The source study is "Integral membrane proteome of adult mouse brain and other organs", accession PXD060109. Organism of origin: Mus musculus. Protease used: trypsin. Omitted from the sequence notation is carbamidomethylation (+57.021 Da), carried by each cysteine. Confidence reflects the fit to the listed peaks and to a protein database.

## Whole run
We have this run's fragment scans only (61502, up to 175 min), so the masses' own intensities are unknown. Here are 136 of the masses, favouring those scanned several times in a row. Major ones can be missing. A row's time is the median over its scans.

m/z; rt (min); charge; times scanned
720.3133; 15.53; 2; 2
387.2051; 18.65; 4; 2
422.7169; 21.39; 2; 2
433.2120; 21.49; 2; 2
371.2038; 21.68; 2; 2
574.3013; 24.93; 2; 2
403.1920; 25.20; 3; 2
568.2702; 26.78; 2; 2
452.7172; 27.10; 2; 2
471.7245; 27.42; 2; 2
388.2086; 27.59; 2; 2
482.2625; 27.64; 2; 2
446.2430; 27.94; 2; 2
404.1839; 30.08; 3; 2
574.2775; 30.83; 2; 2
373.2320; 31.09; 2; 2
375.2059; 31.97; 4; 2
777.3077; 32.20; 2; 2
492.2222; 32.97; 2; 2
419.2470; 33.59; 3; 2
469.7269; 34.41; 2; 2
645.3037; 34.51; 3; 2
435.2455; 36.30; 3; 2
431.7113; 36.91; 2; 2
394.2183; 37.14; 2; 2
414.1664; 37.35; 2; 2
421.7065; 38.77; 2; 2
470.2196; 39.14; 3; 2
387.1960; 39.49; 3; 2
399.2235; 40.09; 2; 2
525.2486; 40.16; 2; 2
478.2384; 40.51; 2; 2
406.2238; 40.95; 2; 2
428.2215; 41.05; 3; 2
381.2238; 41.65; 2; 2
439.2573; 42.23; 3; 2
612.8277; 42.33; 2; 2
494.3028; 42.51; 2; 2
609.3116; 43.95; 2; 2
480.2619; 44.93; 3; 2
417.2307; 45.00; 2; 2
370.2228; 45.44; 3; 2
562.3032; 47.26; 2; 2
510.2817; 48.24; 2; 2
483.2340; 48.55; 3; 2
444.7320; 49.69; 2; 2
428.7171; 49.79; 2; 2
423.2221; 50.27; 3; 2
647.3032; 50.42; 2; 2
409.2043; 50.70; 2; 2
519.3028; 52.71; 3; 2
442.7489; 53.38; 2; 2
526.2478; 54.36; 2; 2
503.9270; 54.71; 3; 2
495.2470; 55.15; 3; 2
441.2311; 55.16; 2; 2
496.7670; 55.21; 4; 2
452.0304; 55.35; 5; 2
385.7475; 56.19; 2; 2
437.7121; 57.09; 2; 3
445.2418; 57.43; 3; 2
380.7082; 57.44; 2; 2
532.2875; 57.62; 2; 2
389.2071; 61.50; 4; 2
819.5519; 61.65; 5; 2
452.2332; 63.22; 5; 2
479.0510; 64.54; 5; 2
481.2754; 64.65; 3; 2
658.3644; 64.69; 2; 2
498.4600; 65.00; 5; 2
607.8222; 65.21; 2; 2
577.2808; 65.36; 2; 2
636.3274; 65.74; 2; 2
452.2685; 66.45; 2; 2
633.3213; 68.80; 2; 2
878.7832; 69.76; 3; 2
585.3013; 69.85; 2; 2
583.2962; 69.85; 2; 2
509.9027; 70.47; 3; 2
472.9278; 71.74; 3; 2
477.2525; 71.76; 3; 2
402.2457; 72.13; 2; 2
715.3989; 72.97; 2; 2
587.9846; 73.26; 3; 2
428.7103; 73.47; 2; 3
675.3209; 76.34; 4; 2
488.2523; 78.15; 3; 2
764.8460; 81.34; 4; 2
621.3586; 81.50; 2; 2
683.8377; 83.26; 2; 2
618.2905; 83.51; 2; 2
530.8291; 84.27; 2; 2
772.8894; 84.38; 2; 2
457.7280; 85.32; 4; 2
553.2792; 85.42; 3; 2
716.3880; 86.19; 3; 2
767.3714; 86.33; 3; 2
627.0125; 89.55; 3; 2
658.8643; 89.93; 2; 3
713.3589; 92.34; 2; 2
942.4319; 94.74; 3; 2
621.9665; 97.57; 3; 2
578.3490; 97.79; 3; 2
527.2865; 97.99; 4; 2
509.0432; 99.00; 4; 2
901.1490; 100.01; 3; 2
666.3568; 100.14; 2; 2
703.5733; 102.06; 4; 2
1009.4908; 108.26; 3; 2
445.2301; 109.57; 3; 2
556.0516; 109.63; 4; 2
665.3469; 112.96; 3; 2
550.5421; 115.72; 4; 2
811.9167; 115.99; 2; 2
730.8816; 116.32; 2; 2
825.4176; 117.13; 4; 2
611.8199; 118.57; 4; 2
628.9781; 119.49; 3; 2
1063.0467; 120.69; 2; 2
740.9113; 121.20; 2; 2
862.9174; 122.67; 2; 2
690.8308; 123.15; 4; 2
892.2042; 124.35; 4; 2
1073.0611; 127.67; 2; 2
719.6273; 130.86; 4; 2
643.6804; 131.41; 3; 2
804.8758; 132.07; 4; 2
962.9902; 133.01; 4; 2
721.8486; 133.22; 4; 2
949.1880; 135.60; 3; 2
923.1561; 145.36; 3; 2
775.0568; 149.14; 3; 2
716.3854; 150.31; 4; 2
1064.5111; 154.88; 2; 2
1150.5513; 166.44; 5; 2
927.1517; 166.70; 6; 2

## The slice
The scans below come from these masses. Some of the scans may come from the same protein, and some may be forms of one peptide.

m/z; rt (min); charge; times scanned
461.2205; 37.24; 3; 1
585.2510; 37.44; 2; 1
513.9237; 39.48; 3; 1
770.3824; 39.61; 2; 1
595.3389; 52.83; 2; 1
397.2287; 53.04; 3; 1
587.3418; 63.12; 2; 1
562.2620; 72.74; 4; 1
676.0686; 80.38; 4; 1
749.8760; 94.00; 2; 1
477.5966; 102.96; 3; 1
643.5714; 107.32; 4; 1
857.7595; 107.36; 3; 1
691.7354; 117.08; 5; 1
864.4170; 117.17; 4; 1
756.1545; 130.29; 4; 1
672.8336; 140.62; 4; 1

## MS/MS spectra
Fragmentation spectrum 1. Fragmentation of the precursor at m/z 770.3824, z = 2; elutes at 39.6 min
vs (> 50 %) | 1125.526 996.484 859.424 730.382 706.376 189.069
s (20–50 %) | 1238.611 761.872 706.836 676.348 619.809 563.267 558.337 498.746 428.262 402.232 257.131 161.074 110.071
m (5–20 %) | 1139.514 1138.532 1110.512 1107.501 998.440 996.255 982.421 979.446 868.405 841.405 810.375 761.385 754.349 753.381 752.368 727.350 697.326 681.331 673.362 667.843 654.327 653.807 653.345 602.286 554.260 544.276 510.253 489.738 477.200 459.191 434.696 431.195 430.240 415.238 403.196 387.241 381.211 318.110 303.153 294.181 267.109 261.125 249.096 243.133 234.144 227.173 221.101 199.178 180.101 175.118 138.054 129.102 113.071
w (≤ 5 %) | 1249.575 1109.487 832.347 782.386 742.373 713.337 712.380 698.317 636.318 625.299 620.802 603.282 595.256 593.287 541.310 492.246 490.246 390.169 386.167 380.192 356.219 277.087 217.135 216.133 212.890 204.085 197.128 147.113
Ranking:
#1 GMIIEHEGDRPASK (0.99)
Fragment ions: 147.11 y1, 234.14 y2, 402.23 y4, 558.34 y5, 673.36 y6, 730.38 y7, 859.42 y8, 996.48 y9, 498.75 y9++, 1125.53 y10, 563.27 y10++, 1238.61 y11, 619.81 y11++, 676.35 y12++, 189.07 b2, 415.24 b4, 544.28 b5, 681.33 b6, 810.38 b7, 982.42 b9, 1138.53 b10, 653.81 b12++, 697.33 b13++, 129.10 y1-H2O, 216.13 y2-H2O, 541.31 y5-NH3, 712.38 y7-H2O, 841.41 y8-H2O, 979.45 y9-NH3, 489.74 y9-H2O++, 1107.50 y10-H2O, 554.26 y10-H2O++, 667.84 y12-NH3++, 161.07 a2, 387.24 a4, 653.35 a6, 782.39 a7, 761.39 precursor-H2O++, 761.87 precursor-NH3++, 199.18 internal II-CO, 227.17 internal II, 243.13 internal IE, 249.10 internal EH-H2O, 267.11 internal EH, 356.22 internal IIE, 380.19 internal IEH, 110.07 H immonium

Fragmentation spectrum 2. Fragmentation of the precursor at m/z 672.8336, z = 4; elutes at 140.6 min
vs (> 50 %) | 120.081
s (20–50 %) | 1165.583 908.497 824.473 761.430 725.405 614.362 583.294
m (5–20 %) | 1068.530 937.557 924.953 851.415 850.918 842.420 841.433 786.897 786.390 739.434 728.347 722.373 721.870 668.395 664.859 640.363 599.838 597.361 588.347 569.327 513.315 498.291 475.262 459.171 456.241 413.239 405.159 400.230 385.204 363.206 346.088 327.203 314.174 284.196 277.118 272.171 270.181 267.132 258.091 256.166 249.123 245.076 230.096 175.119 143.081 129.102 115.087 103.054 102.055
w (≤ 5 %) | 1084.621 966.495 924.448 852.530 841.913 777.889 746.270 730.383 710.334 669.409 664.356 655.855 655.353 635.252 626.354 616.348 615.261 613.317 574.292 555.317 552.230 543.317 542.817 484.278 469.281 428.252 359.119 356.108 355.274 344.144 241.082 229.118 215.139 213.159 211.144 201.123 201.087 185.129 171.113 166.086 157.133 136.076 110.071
Ranking:
#1 VGIIDDDIFEEDENFLVHLSNVR (0.99)
Fragment ions: 175.12 y1, 475.26 y4, 588.35 y5, 725.41 y6, 363.21 y6++, 824.47 y7, 937.56 y8, 469.28 y8++, 1084.62 y9, 542.82 y9++, 599.84 y10++, 400.23 y10+++, 664.36 y11++, 721.87 y12++, 786.39 y13++, 850.92 y14++, 924.45 y15++, 270.18 b3, 498.29 b5, 613.32 b6, 728.35 b7, 841.43 b8, 655.35 y11-H2O++, 655.86 y11-NH3++, 777.89 y13-NH3++, 841.91 y14-H2O++, 710.33 b7-H2O, 129.10 a2, 284.20 internal GII, 344.14 internal IDD, 346.09 internal DDD, 359.12 internal DEN, 459.17 internal IDDD, 102.06 E immonium, 110.07 H immonium, 120.08 F immonium, 543.32 y9++ isotope, 664.86 y11++ isotope, 722.37 y12++ isotope, 786.90 y13++ isotope, 851.42 y14++ isotope, 924.95 y15++ isotope
Apparently also in the isolation window: AALAELVALPCFFTLQPR/3 at m/z 673.04, with 143.08 b2, 256.17 b3, 272.17 y2, 327.20 b4, 513.32 y4, 569.33 b6, 614.36 y5, 668.40 b7, 739.43 b8, 761.43 y6, 908.50 y7, 1068.53 y8, 1165.58 y9

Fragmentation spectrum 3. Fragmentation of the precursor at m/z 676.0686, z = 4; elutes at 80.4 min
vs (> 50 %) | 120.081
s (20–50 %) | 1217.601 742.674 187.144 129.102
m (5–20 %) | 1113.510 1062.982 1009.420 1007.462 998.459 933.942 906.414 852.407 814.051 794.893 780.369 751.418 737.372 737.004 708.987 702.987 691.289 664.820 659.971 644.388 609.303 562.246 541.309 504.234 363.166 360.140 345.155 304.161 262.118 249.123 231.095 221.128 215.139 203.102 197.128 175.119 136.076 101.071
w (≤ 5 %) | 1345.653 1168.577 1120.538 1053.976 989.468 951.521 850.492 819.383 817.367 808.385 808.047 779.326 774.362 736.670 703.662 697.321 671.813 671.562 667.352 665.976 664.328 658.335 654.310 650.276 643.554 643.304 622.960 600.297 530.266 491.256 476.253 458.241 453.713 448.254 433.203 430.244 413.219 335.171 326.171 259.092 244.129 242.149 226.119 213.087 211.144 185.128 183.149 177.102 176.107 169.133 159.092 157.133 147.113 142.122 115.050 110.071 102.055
Ranking:
#1 GGFTLTEEYDDKQPLTSKEEEER (0.99)
Fragment ions: 175.12 y1, 304.16 y2, 433.20 y3, 562.25 y4, 691.29 y5, 819.38 y6, 906.41 y7, 453.71 y7++, 1007.46 y8, 504.23 y8++, 1120.54 y9, 1217.60 y10, 609.30 y10++, 1345.65 y11, 794.89 y13++, 530.27 y13+++, 852.41 y14++, 933.94 y15++, 622.96 y15+++, 665.98 y16+++, 1062.98 y17++, 708.99 y17+++, 1113.51 y18++, 742.67 y18+++, 780.37 y19+++, 814.05 y20+++, 115.05 b2, 262.12 b3, 363.17 b4, 476.25 b5, 600.30 y10-H2O++, 664.33 y11-H2O++, 664.82 y11-NH3++, 1053.98 y17-H2O++, 345.16 b4-H2O, 458.24 b5-H2O, 817.37 b8-H2O, 335.17 a4, 448.25 a5, 671.56 precursor-H2O++++, 671.81 precursor-NH3++++, 183.15 internal PL-CO, 187.14 internal TL-CO, 197.13 internal TL-H2O, 203.10 internal TE-CO, 211.14 internal PL, 213.09 internal TE-H2O, 215.14 internal TL, 221.13 internal FT-CO, 226.12 internal QP, 231.10 internal TE, 244.13 internal DK, 249.12 internal FT, 259.09 internal EE, 360.14 internal TEE, 101.07 Q immonium, 102.06 E immonium, 120.08 F immonium, 136.08 Y immonium

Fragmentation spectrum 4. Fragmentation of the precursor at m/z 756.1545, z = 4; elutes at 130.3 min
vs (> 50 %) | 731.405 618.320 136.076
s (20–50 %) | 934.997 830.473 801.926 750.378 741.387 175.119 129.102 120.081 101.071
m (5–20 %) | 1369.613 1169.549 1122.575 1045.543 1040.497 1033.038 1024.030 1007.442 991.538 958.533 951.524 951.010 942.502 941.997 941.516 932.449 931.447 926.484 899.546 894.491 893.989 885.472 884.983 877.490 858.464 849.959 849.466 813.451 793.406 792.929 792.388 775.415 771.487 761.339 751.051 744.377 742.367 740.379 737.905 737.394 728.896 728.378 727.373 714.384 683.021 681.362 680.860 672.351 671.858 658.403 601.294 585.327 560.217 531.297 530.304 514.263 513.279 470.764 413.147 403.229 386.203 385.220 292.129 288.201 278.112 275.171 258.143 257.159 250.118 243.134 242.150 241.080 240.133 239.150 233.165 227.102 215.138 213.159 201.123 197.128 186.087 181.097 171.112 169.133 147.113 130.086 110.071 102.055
Ranking:
#1 QKHPEKEIEQLIELANYQVLSQQQK (0.99)
Fragment ions: 147.11 y1, 275.17 y2, 403.23 y3, 618.32 y5, 731.41 y6, 830.47 y7, 958.53 y8, 257.16 b2, 680.86 b11++, 801.93 b13++, 858.46 b14++, 893.99 b15++, 951.01 b16++, 129.10 y1-H2O, 130.09 y1-NH3, 258.14 y2-NH3, 385.22 y3-H2O, 386.20 y3-NH3, 513.28 y4-H2O, 514.26 y4-NH3, 601.29 y5-NH3, 714.38 y6-NH3, 813.45 y7-NH3, 470.76 y8-H2O++, 239.15 b2-H2O, 240.13 b2-NH3, 120.08 b2-H2O++, 671.86 b11-H2O++, 672.35 b11-NH3++, 728.90 b12-NH3++, 792.93 b13-H2O++, 793.41 b13-NH3++, 849.47 b14-H2O++, 849.96 b14-NH3++, 884.98 b15-H2O++, 885.47 b15-NH3++, 942.00 b16-H2O++, 942.50 b16-NH3++, 1024.03 b17-NH3++, 101.07 a1, 186.09 internal AN, 201.12 internal LS, 213.16 internal VL, 215.14 internal EI-CO, 227.10 internal PE, 242.15 internal QL, 243.13 internal EI, 250.12 internal NY-CO, 278.11 internal NY, 292.13 internal YQ, 102.06 E immonium, 110.07 H immonium, 136.08 Y immonium, 681.36 b11++ isotope, 894.49 b15++ isotope

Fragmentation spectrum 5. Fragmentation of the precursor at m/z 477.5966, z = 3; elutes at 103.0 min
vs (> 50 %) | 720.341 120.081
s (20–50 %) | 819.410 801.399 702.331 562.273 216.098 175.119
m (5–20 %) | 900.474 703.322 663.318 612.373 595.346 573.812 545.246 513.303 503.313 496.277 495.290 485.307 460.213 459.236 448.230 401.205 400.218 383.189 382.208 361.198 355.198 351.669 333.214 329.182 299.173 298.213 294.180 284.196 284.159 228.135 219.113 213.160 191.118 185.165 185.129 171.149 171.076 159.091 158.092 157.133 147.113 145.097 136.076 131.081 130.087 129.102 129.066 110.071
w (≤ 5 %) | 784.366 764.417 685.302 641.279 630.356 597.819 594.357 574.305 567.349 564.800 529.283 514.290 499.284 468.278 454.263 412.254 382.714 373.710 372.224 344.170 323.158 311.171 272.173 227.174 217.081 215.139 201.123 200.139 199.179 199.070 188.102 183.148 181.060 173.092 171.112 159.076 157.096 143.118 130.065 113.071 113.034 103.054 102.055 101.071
Ranking:
#1 TNLALVVGTNSWR (0.99)
Fragment ions: 175.12 y1, 361.20 y2, 448.23 y3, 562.27 y4, 663.32 y5, 720.34 y6, 819.41 y7, 216.10 b2, 329.18 b3, 400.22 b4, 513.30 b5, 612.37 b6, 158.09 y1-NH3, 344.17 y2-NH3, 545.25 y4-NH3, 323.16 y5-H2O++, 702.33 y6-H2O, 703.32 y6-NH3, 351.67 y6-H2O++, 801.40 y7-H2O, 401.21 y7-H2O++, 900.47 y8-H2O, 199.07 b2-NH3, 311.17 b3-H2O, 382.21 b4-H2O, 383.19 b4-NH3, 495.29 b5-H2O, 496.28 b5-NH3, 594.36 b6-H2O, 595.35 b6-NH3, 188.10 a2, 372.22 a4, 485.31 a5, 129.10 internal VG-CO, 131.08 internal GT-CO, 157.10 internal VG, 157.13 internal LA-CO, 159.08 internal GT, 185.13 internal LA, 185.17 internal LV-CO, 200.14 internal NL-CO, 213.16 internal LV, 228.14 internal NL, 284.20 internal ALV, 298.21 internal LAL, 299.17 internal NLA, 412.25 internal NLAL, 159.09 W immonium

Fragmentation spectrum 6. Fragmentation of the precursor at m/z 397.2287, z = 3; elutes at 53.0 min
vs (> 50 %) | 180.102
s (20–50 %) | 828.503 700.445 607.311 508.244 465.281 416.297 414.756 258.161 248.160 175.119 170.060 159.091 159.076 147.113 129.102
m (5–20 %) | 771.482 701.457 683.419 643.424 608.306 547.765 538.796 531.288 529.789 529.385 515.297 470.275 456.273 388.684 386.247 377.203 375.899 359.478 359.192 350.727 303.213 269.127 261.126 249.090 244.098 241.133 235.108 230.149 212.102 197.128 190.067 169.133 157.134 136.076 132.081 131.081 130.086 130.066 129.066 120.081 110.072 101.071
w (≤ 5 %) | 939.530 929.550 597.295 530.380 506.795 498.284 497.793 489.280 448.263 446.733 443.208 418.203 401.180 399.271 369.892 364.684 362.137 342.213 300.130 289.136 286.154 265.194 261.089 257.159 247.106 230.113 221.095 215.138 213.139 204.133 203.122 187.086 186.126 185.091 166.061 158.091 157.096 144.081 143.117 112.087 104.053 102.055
Ranking:
#1 LM(ox)TGAGNILKR (0.99)
Fragment ions: 175.12 y1, 303.21 y2, 416.30 y3, 529.39 y4, 265.19 y4++, 643.42 y5, 700.45 y6, 350.73 y6++, 771.48 y7, 386.25 y7++, 828.50 y8, 414.76 y8++, 929.55 y9, 465.28 y9++, 538.80 y10++, 261.13 b2, 158.09 y1-NH3, 399.27 y3-NH3, 683.42 y6-NH3, 342.21 y6-NH3++, 456.27 y9-H2O++, 506.80 y10-CH4SO++, 529.79 y10-H2O++, 197.13 b2-CH4SO, 597.30 b7-CH4SO, 375.90 precursor-CH4SO+++, 212.10 internal TGA-H2O, 230.11 internal TGA, 300.13 internal GAGN, 104.05 M immonium, 112.09 R-NH3 immonium

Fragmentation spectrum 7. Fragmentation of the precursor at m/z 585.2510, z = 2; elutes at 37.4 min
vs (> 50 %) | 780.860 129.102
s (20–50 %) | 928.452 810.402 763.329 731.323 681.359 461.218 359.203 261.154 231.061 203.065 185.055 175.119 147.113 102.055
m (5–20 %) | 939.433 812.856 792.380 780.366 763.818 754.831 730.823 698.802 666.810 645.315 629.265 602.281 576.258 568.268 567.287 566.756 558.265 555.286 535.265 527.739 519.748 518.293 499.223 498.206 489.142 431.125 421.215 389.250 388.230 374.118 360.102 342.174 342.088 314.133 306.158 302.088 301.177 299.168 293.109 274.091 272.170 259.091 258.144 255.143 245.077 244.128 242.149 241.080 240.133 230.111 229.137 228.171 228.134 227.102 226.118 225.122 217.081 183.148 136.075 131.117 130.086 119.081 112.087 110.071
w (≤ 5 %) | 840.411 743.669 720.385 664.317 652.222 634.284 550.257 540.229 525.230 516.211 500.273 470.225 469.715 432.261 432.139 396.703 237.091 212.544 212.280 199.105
Ranking:
#1 DDEEYEKNK (0.99)
Fragment ions: 147.11 y1, 261.15 y2, 389.25 y3, 518.29 y4, 681.36 y5, 810.40 y6, 939.43 y7, 470.23 y7++, 527.74 y8++, 231.06 b2, 360.10 b3, 489.14 b4, 652.22 b5, 129.10 y1-H2O, 130.09 y1-NH3, 244.13 y2-NH3, 500.27 y4-H2O, 792.38 y6-H2O, 396.70 y6-H2O++, 461.22 y7-H2O++, 342.09 b3-H2O, 203.07 a2, 576.26 precursor-H2O++, 374.12 internal DEE, 102.06 E immonium, 136.08 Y immonium

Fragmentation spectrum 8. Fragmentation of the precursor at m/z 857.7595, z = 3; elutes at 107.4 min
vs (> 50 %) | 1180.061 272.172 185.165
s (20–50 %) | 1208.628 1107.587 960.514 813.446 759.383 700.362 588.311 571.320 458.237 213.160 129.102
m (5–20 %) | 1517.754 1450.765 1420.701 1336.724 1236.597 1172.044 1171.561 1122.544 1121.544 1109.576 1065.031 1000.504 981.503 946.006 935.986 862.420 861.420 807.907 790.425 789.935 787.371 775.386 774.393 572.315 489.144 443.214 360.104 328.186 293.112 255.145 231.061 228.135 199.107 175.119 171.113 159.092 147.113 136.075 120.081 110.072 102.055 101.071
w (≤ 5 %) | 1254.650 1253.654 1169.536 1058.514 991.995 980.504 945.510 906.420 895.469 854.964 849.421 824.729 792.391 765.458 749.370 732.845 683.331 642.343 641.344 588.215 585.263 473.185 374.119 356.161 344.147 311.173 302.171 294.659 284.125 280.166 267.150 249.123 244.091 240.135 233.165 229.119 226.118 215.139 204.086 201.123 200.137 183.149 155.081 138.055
Ranking:
#1 VIDDEEYEKNKTFFIEIGEPR (0.99)
Fragment ions: 175.12 y1, 272.17 y2, 458.24 y4, 571.32 y5, 700.36 y6, 813.45 y7, 960.51 y8, 1107.59 y9, 1208.63 y10, 1336.72 y11, 1450.77 y12, 789.94 y13++, 935.99 y15++, 1000.50 y16++, 1065.03 y17++, 1122.54 y18++, 1180.06 y19++, 1236.60 y20++, 824.73 y20+++, 213.16 b2, 328.19 b3, 443.21 b4, 732.85 b12++, 255.15 y2-NH3, 683.33 y6-NH3, 992.00 y16-NH3++, 185.17 a2, 171.11 internal IG, 201.12 internal ID-CO, 229.12 internal ID, 231.06 internal DD, 249.12 internal TF, 284.13 internal GEP, 293.11 internal EY, 344.15 internal IDD, 360.10 internal DDE, 374.12 internal DEE, 473.19 internal IDDE, 489.14 internal DDEE, 102.06 E immonium, 120.08 F immonium, 136.08 Y immonium

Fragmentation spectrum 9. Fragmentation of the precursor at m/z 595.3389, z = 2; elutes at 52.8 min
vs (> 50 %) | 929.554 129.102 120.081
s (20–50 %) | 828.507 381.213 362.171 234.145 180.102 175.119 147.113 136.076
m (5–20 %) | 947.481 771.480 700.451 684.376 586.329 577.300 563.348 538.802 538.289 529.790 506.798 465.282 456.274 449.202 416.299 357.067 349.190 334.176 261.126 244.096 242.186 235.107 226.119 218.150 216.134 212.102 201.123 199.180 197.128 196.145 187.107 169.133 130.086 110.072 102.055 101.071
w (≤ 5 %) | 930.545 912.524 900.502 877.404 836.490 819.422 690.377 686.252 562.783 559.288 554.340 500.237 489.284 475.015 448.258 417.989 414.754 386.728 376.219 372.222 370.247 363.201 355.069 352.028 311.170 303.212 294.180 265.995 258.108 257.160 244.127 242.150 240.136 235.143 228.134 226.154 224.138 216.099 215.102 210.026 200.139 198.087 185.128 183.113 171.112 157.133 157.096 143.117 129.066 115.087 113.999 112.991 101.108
The same neutral mass as scan 6, at another charge and at about the same time. The peaks in common include that scan's y3, y6, y7, y8, y8++, y9, y9++ and y10++.
Ranking:
#1 LM(ox)TGAGNILKR (0.99)
Fragment ions: 175.12 y1, 303.21 y2, 416.30 y3, 700.45 y6, 771.48 y7, 828.51 y8, 414.75 y8++, 929.55 y9, 465.28 y9++, 538.80 y10++, 261.13 b2, 362.17 b3, 912.52 y9-NH3, 456.27 y9-H2O++, 506.80 y10-CH4SO++, 529.79 y10-H2O++, 197.13 b2-CH4SO, 334.18 a3, 586.33 precursor-H2O++, 101.11 K immonium

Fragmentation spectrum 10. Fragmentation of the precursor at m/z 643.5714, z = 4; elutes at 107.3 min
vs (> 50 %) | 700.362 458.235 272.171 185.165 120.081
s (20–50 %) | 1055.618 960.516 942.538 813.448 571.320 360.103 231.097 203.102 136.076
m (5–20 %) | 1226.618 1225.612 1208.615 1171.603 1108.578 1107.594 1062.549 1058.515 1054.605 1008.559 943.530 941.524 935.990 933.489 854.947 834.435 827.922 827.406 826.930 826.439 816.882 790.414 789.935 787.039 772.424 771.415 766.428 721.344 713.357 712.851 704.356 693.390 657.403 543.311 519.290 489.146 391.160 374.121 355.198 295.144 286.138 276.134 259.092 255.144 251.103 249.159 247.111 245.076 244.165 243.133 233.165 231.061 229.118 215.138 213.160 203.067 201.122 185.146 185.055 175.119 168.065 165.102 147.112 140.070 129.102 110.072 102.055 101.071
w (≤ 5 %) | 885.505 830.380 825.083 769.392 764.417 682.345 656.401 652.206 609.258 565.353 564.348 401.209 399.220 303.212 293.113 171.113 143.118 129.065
The same neutral mass as scan 8, in a different charge state and at about the same time. Recurring here: that scan's y4, y5, y6, y7, y8, y9, y13++ and y15++.
Ranking:
#1 VIDDEEYEKNKTFFIEIGEPR (0.99)
Fragment ions: 175.12 y1, 272.17 y2, 401.21 y3, 458.24 y4, 571.32 y5, 700.36 y6, 813.45 y7, 960.52 y8, 1107.59 y9, 789.94 y13++, 935.99 y15++, 787.04 y19+++, 213.16 b2, 255.14 y2-NH3, 682.35 y6-H2O, 185.17 a2, 143.12 internal IG-CO, 171.11 internal IG, 201.12 internal ID-CO, 203.07 internal DD-CO, 215.14 internal IE-CO, 229.12 internal ID, 231.06 internal DD, 231.10 internal EE-CO, 243.13 internal IE, 245.08 internal DE, 259.09 internal EE, 293.11 internal EY, 295.14 internal FF, 360.10 internal DDE, 374.12 internal DEE, 489.15 internal DDEE, 102.06 E immonium, 120.08 F immonium, 136.08 Y immonium

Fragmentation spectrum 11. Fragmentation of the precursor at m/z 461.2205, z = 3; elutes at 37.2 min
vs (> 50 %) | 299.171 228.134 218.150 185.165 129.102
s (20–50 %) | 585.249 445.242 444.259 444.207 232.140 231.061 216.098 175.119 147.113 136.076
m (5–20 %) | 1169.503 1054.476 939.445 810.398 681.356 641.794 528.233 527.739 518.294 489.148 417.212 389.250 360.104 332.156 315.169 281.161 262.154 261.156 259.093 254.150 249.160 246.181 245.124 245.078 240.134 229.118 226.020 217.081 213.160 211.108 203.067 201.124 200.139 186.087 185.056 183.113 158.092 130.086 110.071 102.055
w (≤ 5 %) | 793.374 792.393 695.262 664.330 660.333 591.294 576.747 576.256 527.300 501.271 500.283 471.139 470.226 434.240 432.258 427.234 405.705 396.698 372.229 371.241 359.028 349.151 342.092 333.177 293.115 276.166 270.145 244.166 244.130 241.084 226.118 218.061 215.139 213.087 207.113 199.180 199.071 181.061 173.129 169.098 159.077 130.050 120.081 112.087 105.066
Against scan 7, the neutral mass is about 212.15 Da heavier. Shared peaks include scan 7's y2, y3, y4, y5, y6, y7, y7++ and y8++.
Ranking:
#1 VIDDEEYEKNK (0.99)
Fragment ions: 147.11 y1, 261.16 y2, 389.25 y3, 518.29 y4, 681.36 y5, 810.40 y6, 405.71 y6++, 939.45 y7, 470.23 y7++, 1054.48 y8, 527.74 y8++, 1169.50 y9, 585.25 y9++, 641.79 y10++, 213.16 b2, 129.10 y1-H2O, 130.09 y1-NH3, 244.13 y2-NH3, 371.24 y3-H2O, 372.23 y3-NH3, 500.28 y4-H2O, 501.27 y4-NH3, 664.33 y5-NH3, 792.39 y6-H2O, 793.37 y6-NH3, 396.70 y6-H2O++, 185.17 a2, 342.09 internal DDE-H2O, 360.10 internal DDE, 489.15 internal DDEE, 102.06 E immonium, 136.08 Y immonium

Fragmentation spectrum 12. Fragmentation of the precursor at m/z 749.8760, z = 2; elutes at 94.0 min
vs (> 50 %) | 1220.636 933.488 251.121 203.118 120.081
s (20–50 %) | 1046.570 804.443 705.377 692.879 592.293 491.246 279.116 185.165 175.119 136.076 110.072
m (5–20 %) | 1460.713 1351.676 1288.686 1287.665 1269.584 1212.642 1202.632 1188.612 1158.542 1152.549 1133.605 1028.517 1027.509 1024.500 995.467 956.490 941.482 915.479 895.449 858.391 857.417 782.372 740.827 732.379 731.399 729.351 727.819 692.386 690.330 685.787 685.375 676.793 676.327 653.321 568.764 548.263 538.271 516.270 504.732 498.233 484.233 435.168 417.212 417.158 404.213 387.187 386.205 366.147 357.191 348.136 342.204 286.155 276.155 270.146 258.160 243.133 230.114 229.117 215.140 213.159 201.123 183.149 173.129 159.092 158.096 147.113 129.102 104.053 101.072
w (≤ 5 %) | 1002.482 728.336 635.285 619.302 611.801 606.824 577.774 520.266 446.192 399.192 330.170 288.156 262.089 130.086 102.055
Ranking:
#1 FMSSIEVITSQEK (0.99)
Fragment ions: 147.11 y1, 276.16 y2, 404.21 y3, 491.25 y4, 592.29 y5, 705.38 y6, 804.44 y7, 933.49 y8, 1046.57 y9, 1133.61 y10, 1220.64 y11, 1351.68 y12, 279.12 b2, 366.15 b3, 129.10 y1-H2O, 130.09 y1-NH3, 386.21 y3-H2O, 387.19 y3-NH3, 915.48 y8-H2O, 1202.63 y11-H2O, 348.14 b3-H2O, 435.17 b4-H2O, 251.12 a2, 173.13 internal SI-CO, 185.17 internal VI-CO, 201.12 internal SI, 213.16 internal VI, 215.14 internal IT, 229.12 internal EV, 243.13 internal IE, 270.15 internal SSI-H2O, 288.16 internal SSI, 342.20 internal IEV, 101.07 Q immonium, 102.06 E immonium, 104.05 M immonium, 120.08 F immonium

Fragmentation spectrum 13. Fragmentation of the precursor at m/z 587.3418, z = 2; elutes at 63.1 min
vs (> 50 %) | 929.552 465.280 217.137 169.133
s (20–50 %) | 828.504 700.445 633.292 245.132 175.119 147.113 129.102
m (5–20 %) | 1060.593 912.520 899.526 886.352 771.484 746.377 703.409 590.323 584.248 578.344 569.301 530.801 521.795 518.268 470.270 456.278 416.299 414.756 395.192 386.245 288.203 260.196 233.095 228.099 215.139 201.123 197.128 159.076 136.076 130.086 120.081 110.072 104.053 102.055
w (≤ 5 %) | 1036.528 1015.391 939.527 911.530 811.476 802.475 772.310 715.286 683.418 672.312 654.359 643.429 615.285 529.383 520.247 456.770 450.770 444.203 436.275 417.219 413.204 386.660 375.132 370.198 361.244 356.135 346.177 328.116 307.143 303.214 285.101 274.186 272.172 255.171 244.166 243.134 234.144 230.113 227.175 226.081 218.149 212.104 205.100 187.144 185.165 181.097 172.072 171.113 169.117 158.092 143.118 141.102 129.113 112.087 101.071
Against scan 9, this peptide measures about 15.99 Da lighter. Recurring here: that scan's y2, y3, y6, y7, y8, y8++, y9 and y9++. Moved by the same mass, divided by the ion's charge: that scan's b2 to 245.13, b3 to 346.18, y10++ to 530.80.
Ranking:
#1 LMTGAGNILKR (0.99)
Fragment ions: 175.12 y1, 303.21 y2, 416.30 y3, 529.38 y4, 643.43 y5, 700.45 y6, 771.48 y7, 386.25 y7++, 828.50 y8, 414.76 y8++, 929.55 y9, 465.28 y9++, 1060.59 y10, 530.80 y10++, 245.13 b2, 346.18 b3, 158.09 y1-NH3, 683.42 y6-NH3, 811.48 y8-NH3, 912.52 y9-NH3, 456.28 y9-H2O++, 456.77 y9-NH3++, 521.80 y10-H2O++, 217.14 a2, 159.08 internal TG, 172.07 internal GN, 205.10 internal MT-CO, 212.10 internal TGA-H2O, 227.18 internal IL, 230.11 internal TGA, 233.10 internal MT, 104.05 M immonium, 112.09 R-NH3 immonium, 129.11 R immonium
Apparently also in the isolation window: HM(ox)ALDMGNEIDTQNR/3 at m/z 587.59, with 285.10 b2, 417.22 y3, 518.27 y4, 584.25 b5, 633.29 y5, 715.29 b6, 746.38 y6, 772.31 b7, 886.35 b8, 1015.39 b9

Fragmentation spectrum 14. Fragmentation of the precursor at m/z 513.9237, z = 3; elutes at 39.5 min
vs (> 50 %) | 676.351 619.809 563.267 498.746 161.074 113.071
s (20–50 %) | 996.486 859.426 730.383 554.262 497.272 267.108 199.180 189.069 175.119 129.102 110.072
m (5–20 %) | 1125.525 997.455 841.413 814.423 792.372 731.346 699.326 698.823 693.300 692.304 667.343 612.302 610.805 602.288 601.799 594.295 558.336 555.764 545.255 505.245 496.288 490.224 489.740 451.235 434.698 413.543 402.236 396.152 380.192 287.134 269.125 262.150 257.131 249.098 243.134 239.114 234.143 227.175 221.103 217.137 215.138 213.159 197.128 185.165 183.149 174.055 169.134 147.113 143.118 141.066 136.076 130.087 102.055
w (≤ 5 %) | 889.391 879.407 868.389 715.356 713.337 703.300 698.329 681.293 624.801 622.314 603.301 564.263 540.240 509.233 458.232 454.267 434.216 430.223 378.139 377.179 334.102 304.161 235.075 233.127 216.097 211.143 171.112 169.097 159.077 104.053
The same neutral mass as scan 1, at another charge and at about the same time. Recurring here: scan 1's y7, y8, y9, y9++, y10, y10++, y11++ and y12++.
Ranking:
#1 GMIIEHEGDRPASK (0.99)
Fragment ions: 147.11 y1, 234.14 y2, 402.24 y4, 558.34 y5, 730.38 y7, 859.43 y8, 996.49 y9, 498.75 y9++, 1125.53 y10, 563.27 y10++, 619.81 y11++, 413.54 y11+++, 676.35 y12++, 451.24 y12+++, 189.07 b2, 129.10 y1-H2O, 130.09 y1-NH3, 841.41 y8-H2O, 489.74 y9-H2O++, 554.26 y10-H2O++, 610.81 y11-H2O++, 667.34 y12-H2O++, 792.37 b7-H2O, 161.07 a2, 141.07 internal AS-H2O, 159.08 internal AS, 169.10 internal PA, 199.18 internal II-CO, 215.14 internal IE-CO, 227.18 internal II, 239.11 internal EH-CO, 243.13 internal IE, 249.10 internal EH-H2O, 267.11 internal EH, 378.14 internal EHE-H2O, 380.19 internal IEH, 396.15 internal EHE, 509.23 internal IEHE, 102.06 E immonium, 104.05 M immonium, 110.07 H immonium

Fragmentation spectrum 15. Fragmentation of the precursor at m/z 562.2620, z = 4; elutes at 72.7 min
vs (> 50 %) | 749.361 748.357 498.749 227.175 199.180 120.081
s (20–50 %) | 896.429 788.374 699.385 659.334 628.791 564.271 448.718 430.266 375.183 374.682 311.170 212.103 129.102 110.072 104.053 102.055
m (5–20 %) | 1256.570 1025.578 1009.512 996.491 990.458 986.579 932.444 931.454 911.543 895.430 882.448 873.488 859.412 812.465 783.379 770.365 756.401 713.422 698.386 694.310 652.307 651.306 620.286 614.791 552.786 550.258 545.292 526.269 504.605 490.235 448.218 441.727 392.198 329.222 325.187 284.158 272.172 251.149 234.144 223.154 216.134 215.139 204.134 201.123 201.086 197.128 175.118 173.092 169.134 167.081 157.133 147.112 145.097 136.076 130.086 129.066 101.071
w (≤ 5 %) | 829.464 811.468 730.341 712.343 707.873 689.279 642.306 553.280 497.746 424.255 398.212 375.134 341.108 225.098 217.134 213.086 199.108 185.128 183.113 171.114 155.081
Ranking:
#1 KAVSMHEVNMEMAENDPVSK (0.99)
Fragment ions: 147.11 y1, 234.14 y2, 430.27 y4, 545.29 y5, 659.33 y6, 788.37 y7, 859.41 y8, 990.46 y9, 783.38 b7, 392.20 b7++, 882.45 b8, 441.73 b8++, 996.49 b9, 498.75 b9++, 564.27 b10++, 1256.57 b11, 628.79 b11++, 694.31 b12++, 129.10 y1-H2O, 130.09 y1-NH3, 216.13 y2-H2O, 642.31 y6-NH3, 770.37 y7-H2O, 183.11 b2-NH3, 490.24 b9-NH3++, 284.16 internal PVS, 375.13 internal NME, 102.06 E immonium, 104.05 M immonium, 110.07 H immonium

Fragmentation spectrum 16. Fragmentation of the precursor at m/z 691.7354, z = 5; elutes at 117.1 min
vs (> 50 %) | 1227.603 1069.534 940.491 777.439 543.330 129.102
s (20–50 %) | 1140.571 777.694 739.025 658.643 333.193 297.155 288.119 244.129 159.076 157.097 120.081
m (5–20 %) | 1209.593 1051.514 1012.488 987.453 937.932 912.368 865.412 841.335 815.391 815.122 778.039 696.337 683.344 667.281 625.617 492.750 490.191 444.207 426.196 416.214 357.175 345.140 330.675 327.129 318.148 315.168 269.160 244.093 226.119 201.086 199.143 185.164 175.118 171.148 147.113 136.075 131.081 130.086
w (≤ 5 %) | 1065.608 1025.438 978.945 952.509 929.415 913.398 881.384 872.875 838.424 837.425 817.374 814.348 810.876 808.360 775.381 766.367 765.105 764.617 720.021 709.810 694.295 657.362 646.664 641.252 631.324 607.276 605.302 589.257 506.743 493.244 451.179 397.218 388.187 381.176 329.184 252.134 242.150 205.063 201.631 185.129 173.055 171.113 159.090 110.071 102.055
Ranking:
#1 VVNSHVDNFLDGALVLEVDERDQDDEEARR (0.90)
Fragment ions: 175.12 y1, 201.63 y3++, 330.68 y5++, 775.38 y6, 388.19 y6++, 709.81 y11++, 881.38 y14++, 937.93 y15++, 625.62 y15+++, 987.45 y16++, 658.64 y16+++, 696.34 y17+++, 720.02 y18+++, 739.03 y19+++, 199.14 b2, 865.41 b8, 1012.49 b9, 506.74 b9++, 808.36 y13-NH3++, 872.88 y14-NH3++, 929.42 y15-NH3++, 978.95 y16-NH3++, 952.51 b18-H2O++, 171.15 a2, 837.43 a8, 102.06 E immonium, 110.07 H immonium, 120.08 F immonium
Apparently also in the isolation window: GVSAEYSFPLWK/2 at m/z 692.35, with 147.11 y1, 157.10 b2, 244.13 b3, 315.17 b4, 333.19 y2, 444.21 b5, 543.33 y4, 940.49 y7, 1051.51 b10, 1069.53 y8, 1140.57 y9, 1227.60 y10

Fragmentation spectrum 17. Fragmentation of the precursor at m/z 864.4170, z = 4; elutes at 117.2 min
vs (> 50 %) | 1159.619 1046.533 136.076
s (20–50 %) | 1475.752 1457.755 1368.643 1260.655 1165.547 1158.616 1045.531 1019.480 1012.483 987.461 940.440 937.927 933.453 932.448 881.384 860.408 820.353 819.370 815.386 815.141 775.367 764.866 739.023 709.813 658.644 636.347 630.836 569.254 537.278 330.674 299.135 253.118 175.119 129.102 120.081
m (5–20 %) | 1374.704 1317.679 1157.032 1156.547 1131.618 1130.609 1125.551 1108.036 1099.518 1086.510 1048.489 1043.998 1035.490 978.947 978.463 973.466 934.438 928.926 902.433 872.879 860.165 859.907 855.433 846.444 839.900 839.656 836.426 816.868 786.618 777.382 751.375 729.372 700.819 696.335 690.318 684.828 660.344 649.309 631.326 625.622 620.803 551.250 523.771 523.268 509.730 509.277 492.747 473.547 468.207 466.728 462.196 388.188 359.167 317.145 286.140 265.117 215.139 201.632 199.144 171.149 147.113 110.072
Same neutral mass as scan 16, in a different charge state and at about the same time. Shared peaks include that scan's y11++, y14++, y15++, y15+++, y16++, y16+++, y17+++ and y19+++.
Ranking:
#1 VVNSHVDNFLDGALVLEVDERDQDDEEARR (0.99)
Fragment ions: 175.12 y1, 201.63 y3++, 660.34 y5, 330.67 y5++, 775.37 y6, 388.19 y6++, 509.73 y8++, 709.81 y11++, 473.55 y11+++, 816.87 y13++, 881.38 y14++, 937.93 y15++, 625.62 y15+++, 987.46 y16++, 658.64 y16+++, 1044.00 y17++, 696.34 y17+++, 1108.04 y19++, 739.02 y19+++, 1165.55 y20++, 940.44 y24+++, 973.47 y25+++, 199.14 b2, 537.28 b5, 636.35 b6, 751.38 b7, 1012.48 b9, 1125.55 b10, 620.80 b11++, 649.31 b12++, 1368.64 b13, 684.83 b13++, 932.45 b25+++, 700.82 y11-H2O++, 872.88 y14-NH3++, 928.93 y15-H2O++, 978.46 y16-H2O++, 978.95 y16-NH3++, 1035.49 y17-NH3++, 1099.52 y19-NH3++, 1156.55 y20-H2O++, 1157.03 y20-NH3++, 171.15 a2, 859.91 precursor-H2O++++, 860.17 precursor-NH3++++, 286.14 internal LDG, 110.07 H immonium, 120.08 F immonium, 860.41 precursor-NH3++++ isotope

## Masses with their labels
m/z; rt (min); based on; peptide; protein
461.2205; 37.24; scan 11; VIDDEEYEKNK; Slc8a1
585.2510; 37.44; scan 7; DDEEYEKNK; Slc8a1
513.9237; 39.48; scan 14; GMIIEHEGDRPASK; Slc8a1
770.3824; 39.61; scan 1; GMIIEHEGDRPASK; Slc8a1
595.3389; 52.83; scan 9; LM(ox)TGAGNILKR; Slc8a1
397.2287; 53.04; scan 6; LM(ox)TGAGNILKR; Slc8a1
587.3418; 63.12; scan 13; LMTGAGNILKR; Slc8a1
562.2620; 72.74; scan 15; KAVSMHEVNMEMAENDPVSK; Slc8a1
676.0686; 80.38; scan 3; GGFTLTEEYDDKQPLTSKEEEER; a variant or close relative of Slc8a1
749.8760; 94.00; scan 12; FMSSIEVITSQEK; Slc8a1
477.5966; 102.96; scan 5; TNLALVVGTNSWR; Slc8a1
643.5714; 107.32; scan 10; VIDDEEYEKNKTFFIEIGEPR; Slc8a1
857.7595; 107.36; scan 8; VIDDEEYEKNKTFFIEIGEPR; Slc8a1
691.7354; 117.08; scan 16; VVNSHVDNFLDGALVLEVDERDQDDEEARR; Slc8a1
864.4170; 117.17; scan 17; VVNSHVDNFLDGALVLEVDERDQDDEEARR; Slc8a1
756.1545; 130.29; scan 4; QKHPEKEIEQLIELANYQVLSQQQK; Slc8a1
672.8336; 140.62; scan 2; VGIIDDDIFEEDENFLVHLSNVR; Slc8a1

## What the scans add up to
- Scans 1, 2, 3, 4, 5, 6, 7, 8, 9, 10, 11, 12, 13, 14, 15, 16 and 17: 12 peptides of Sodium/calcium exchanger 1 (Slc8a1, P70414) or of its close relatives.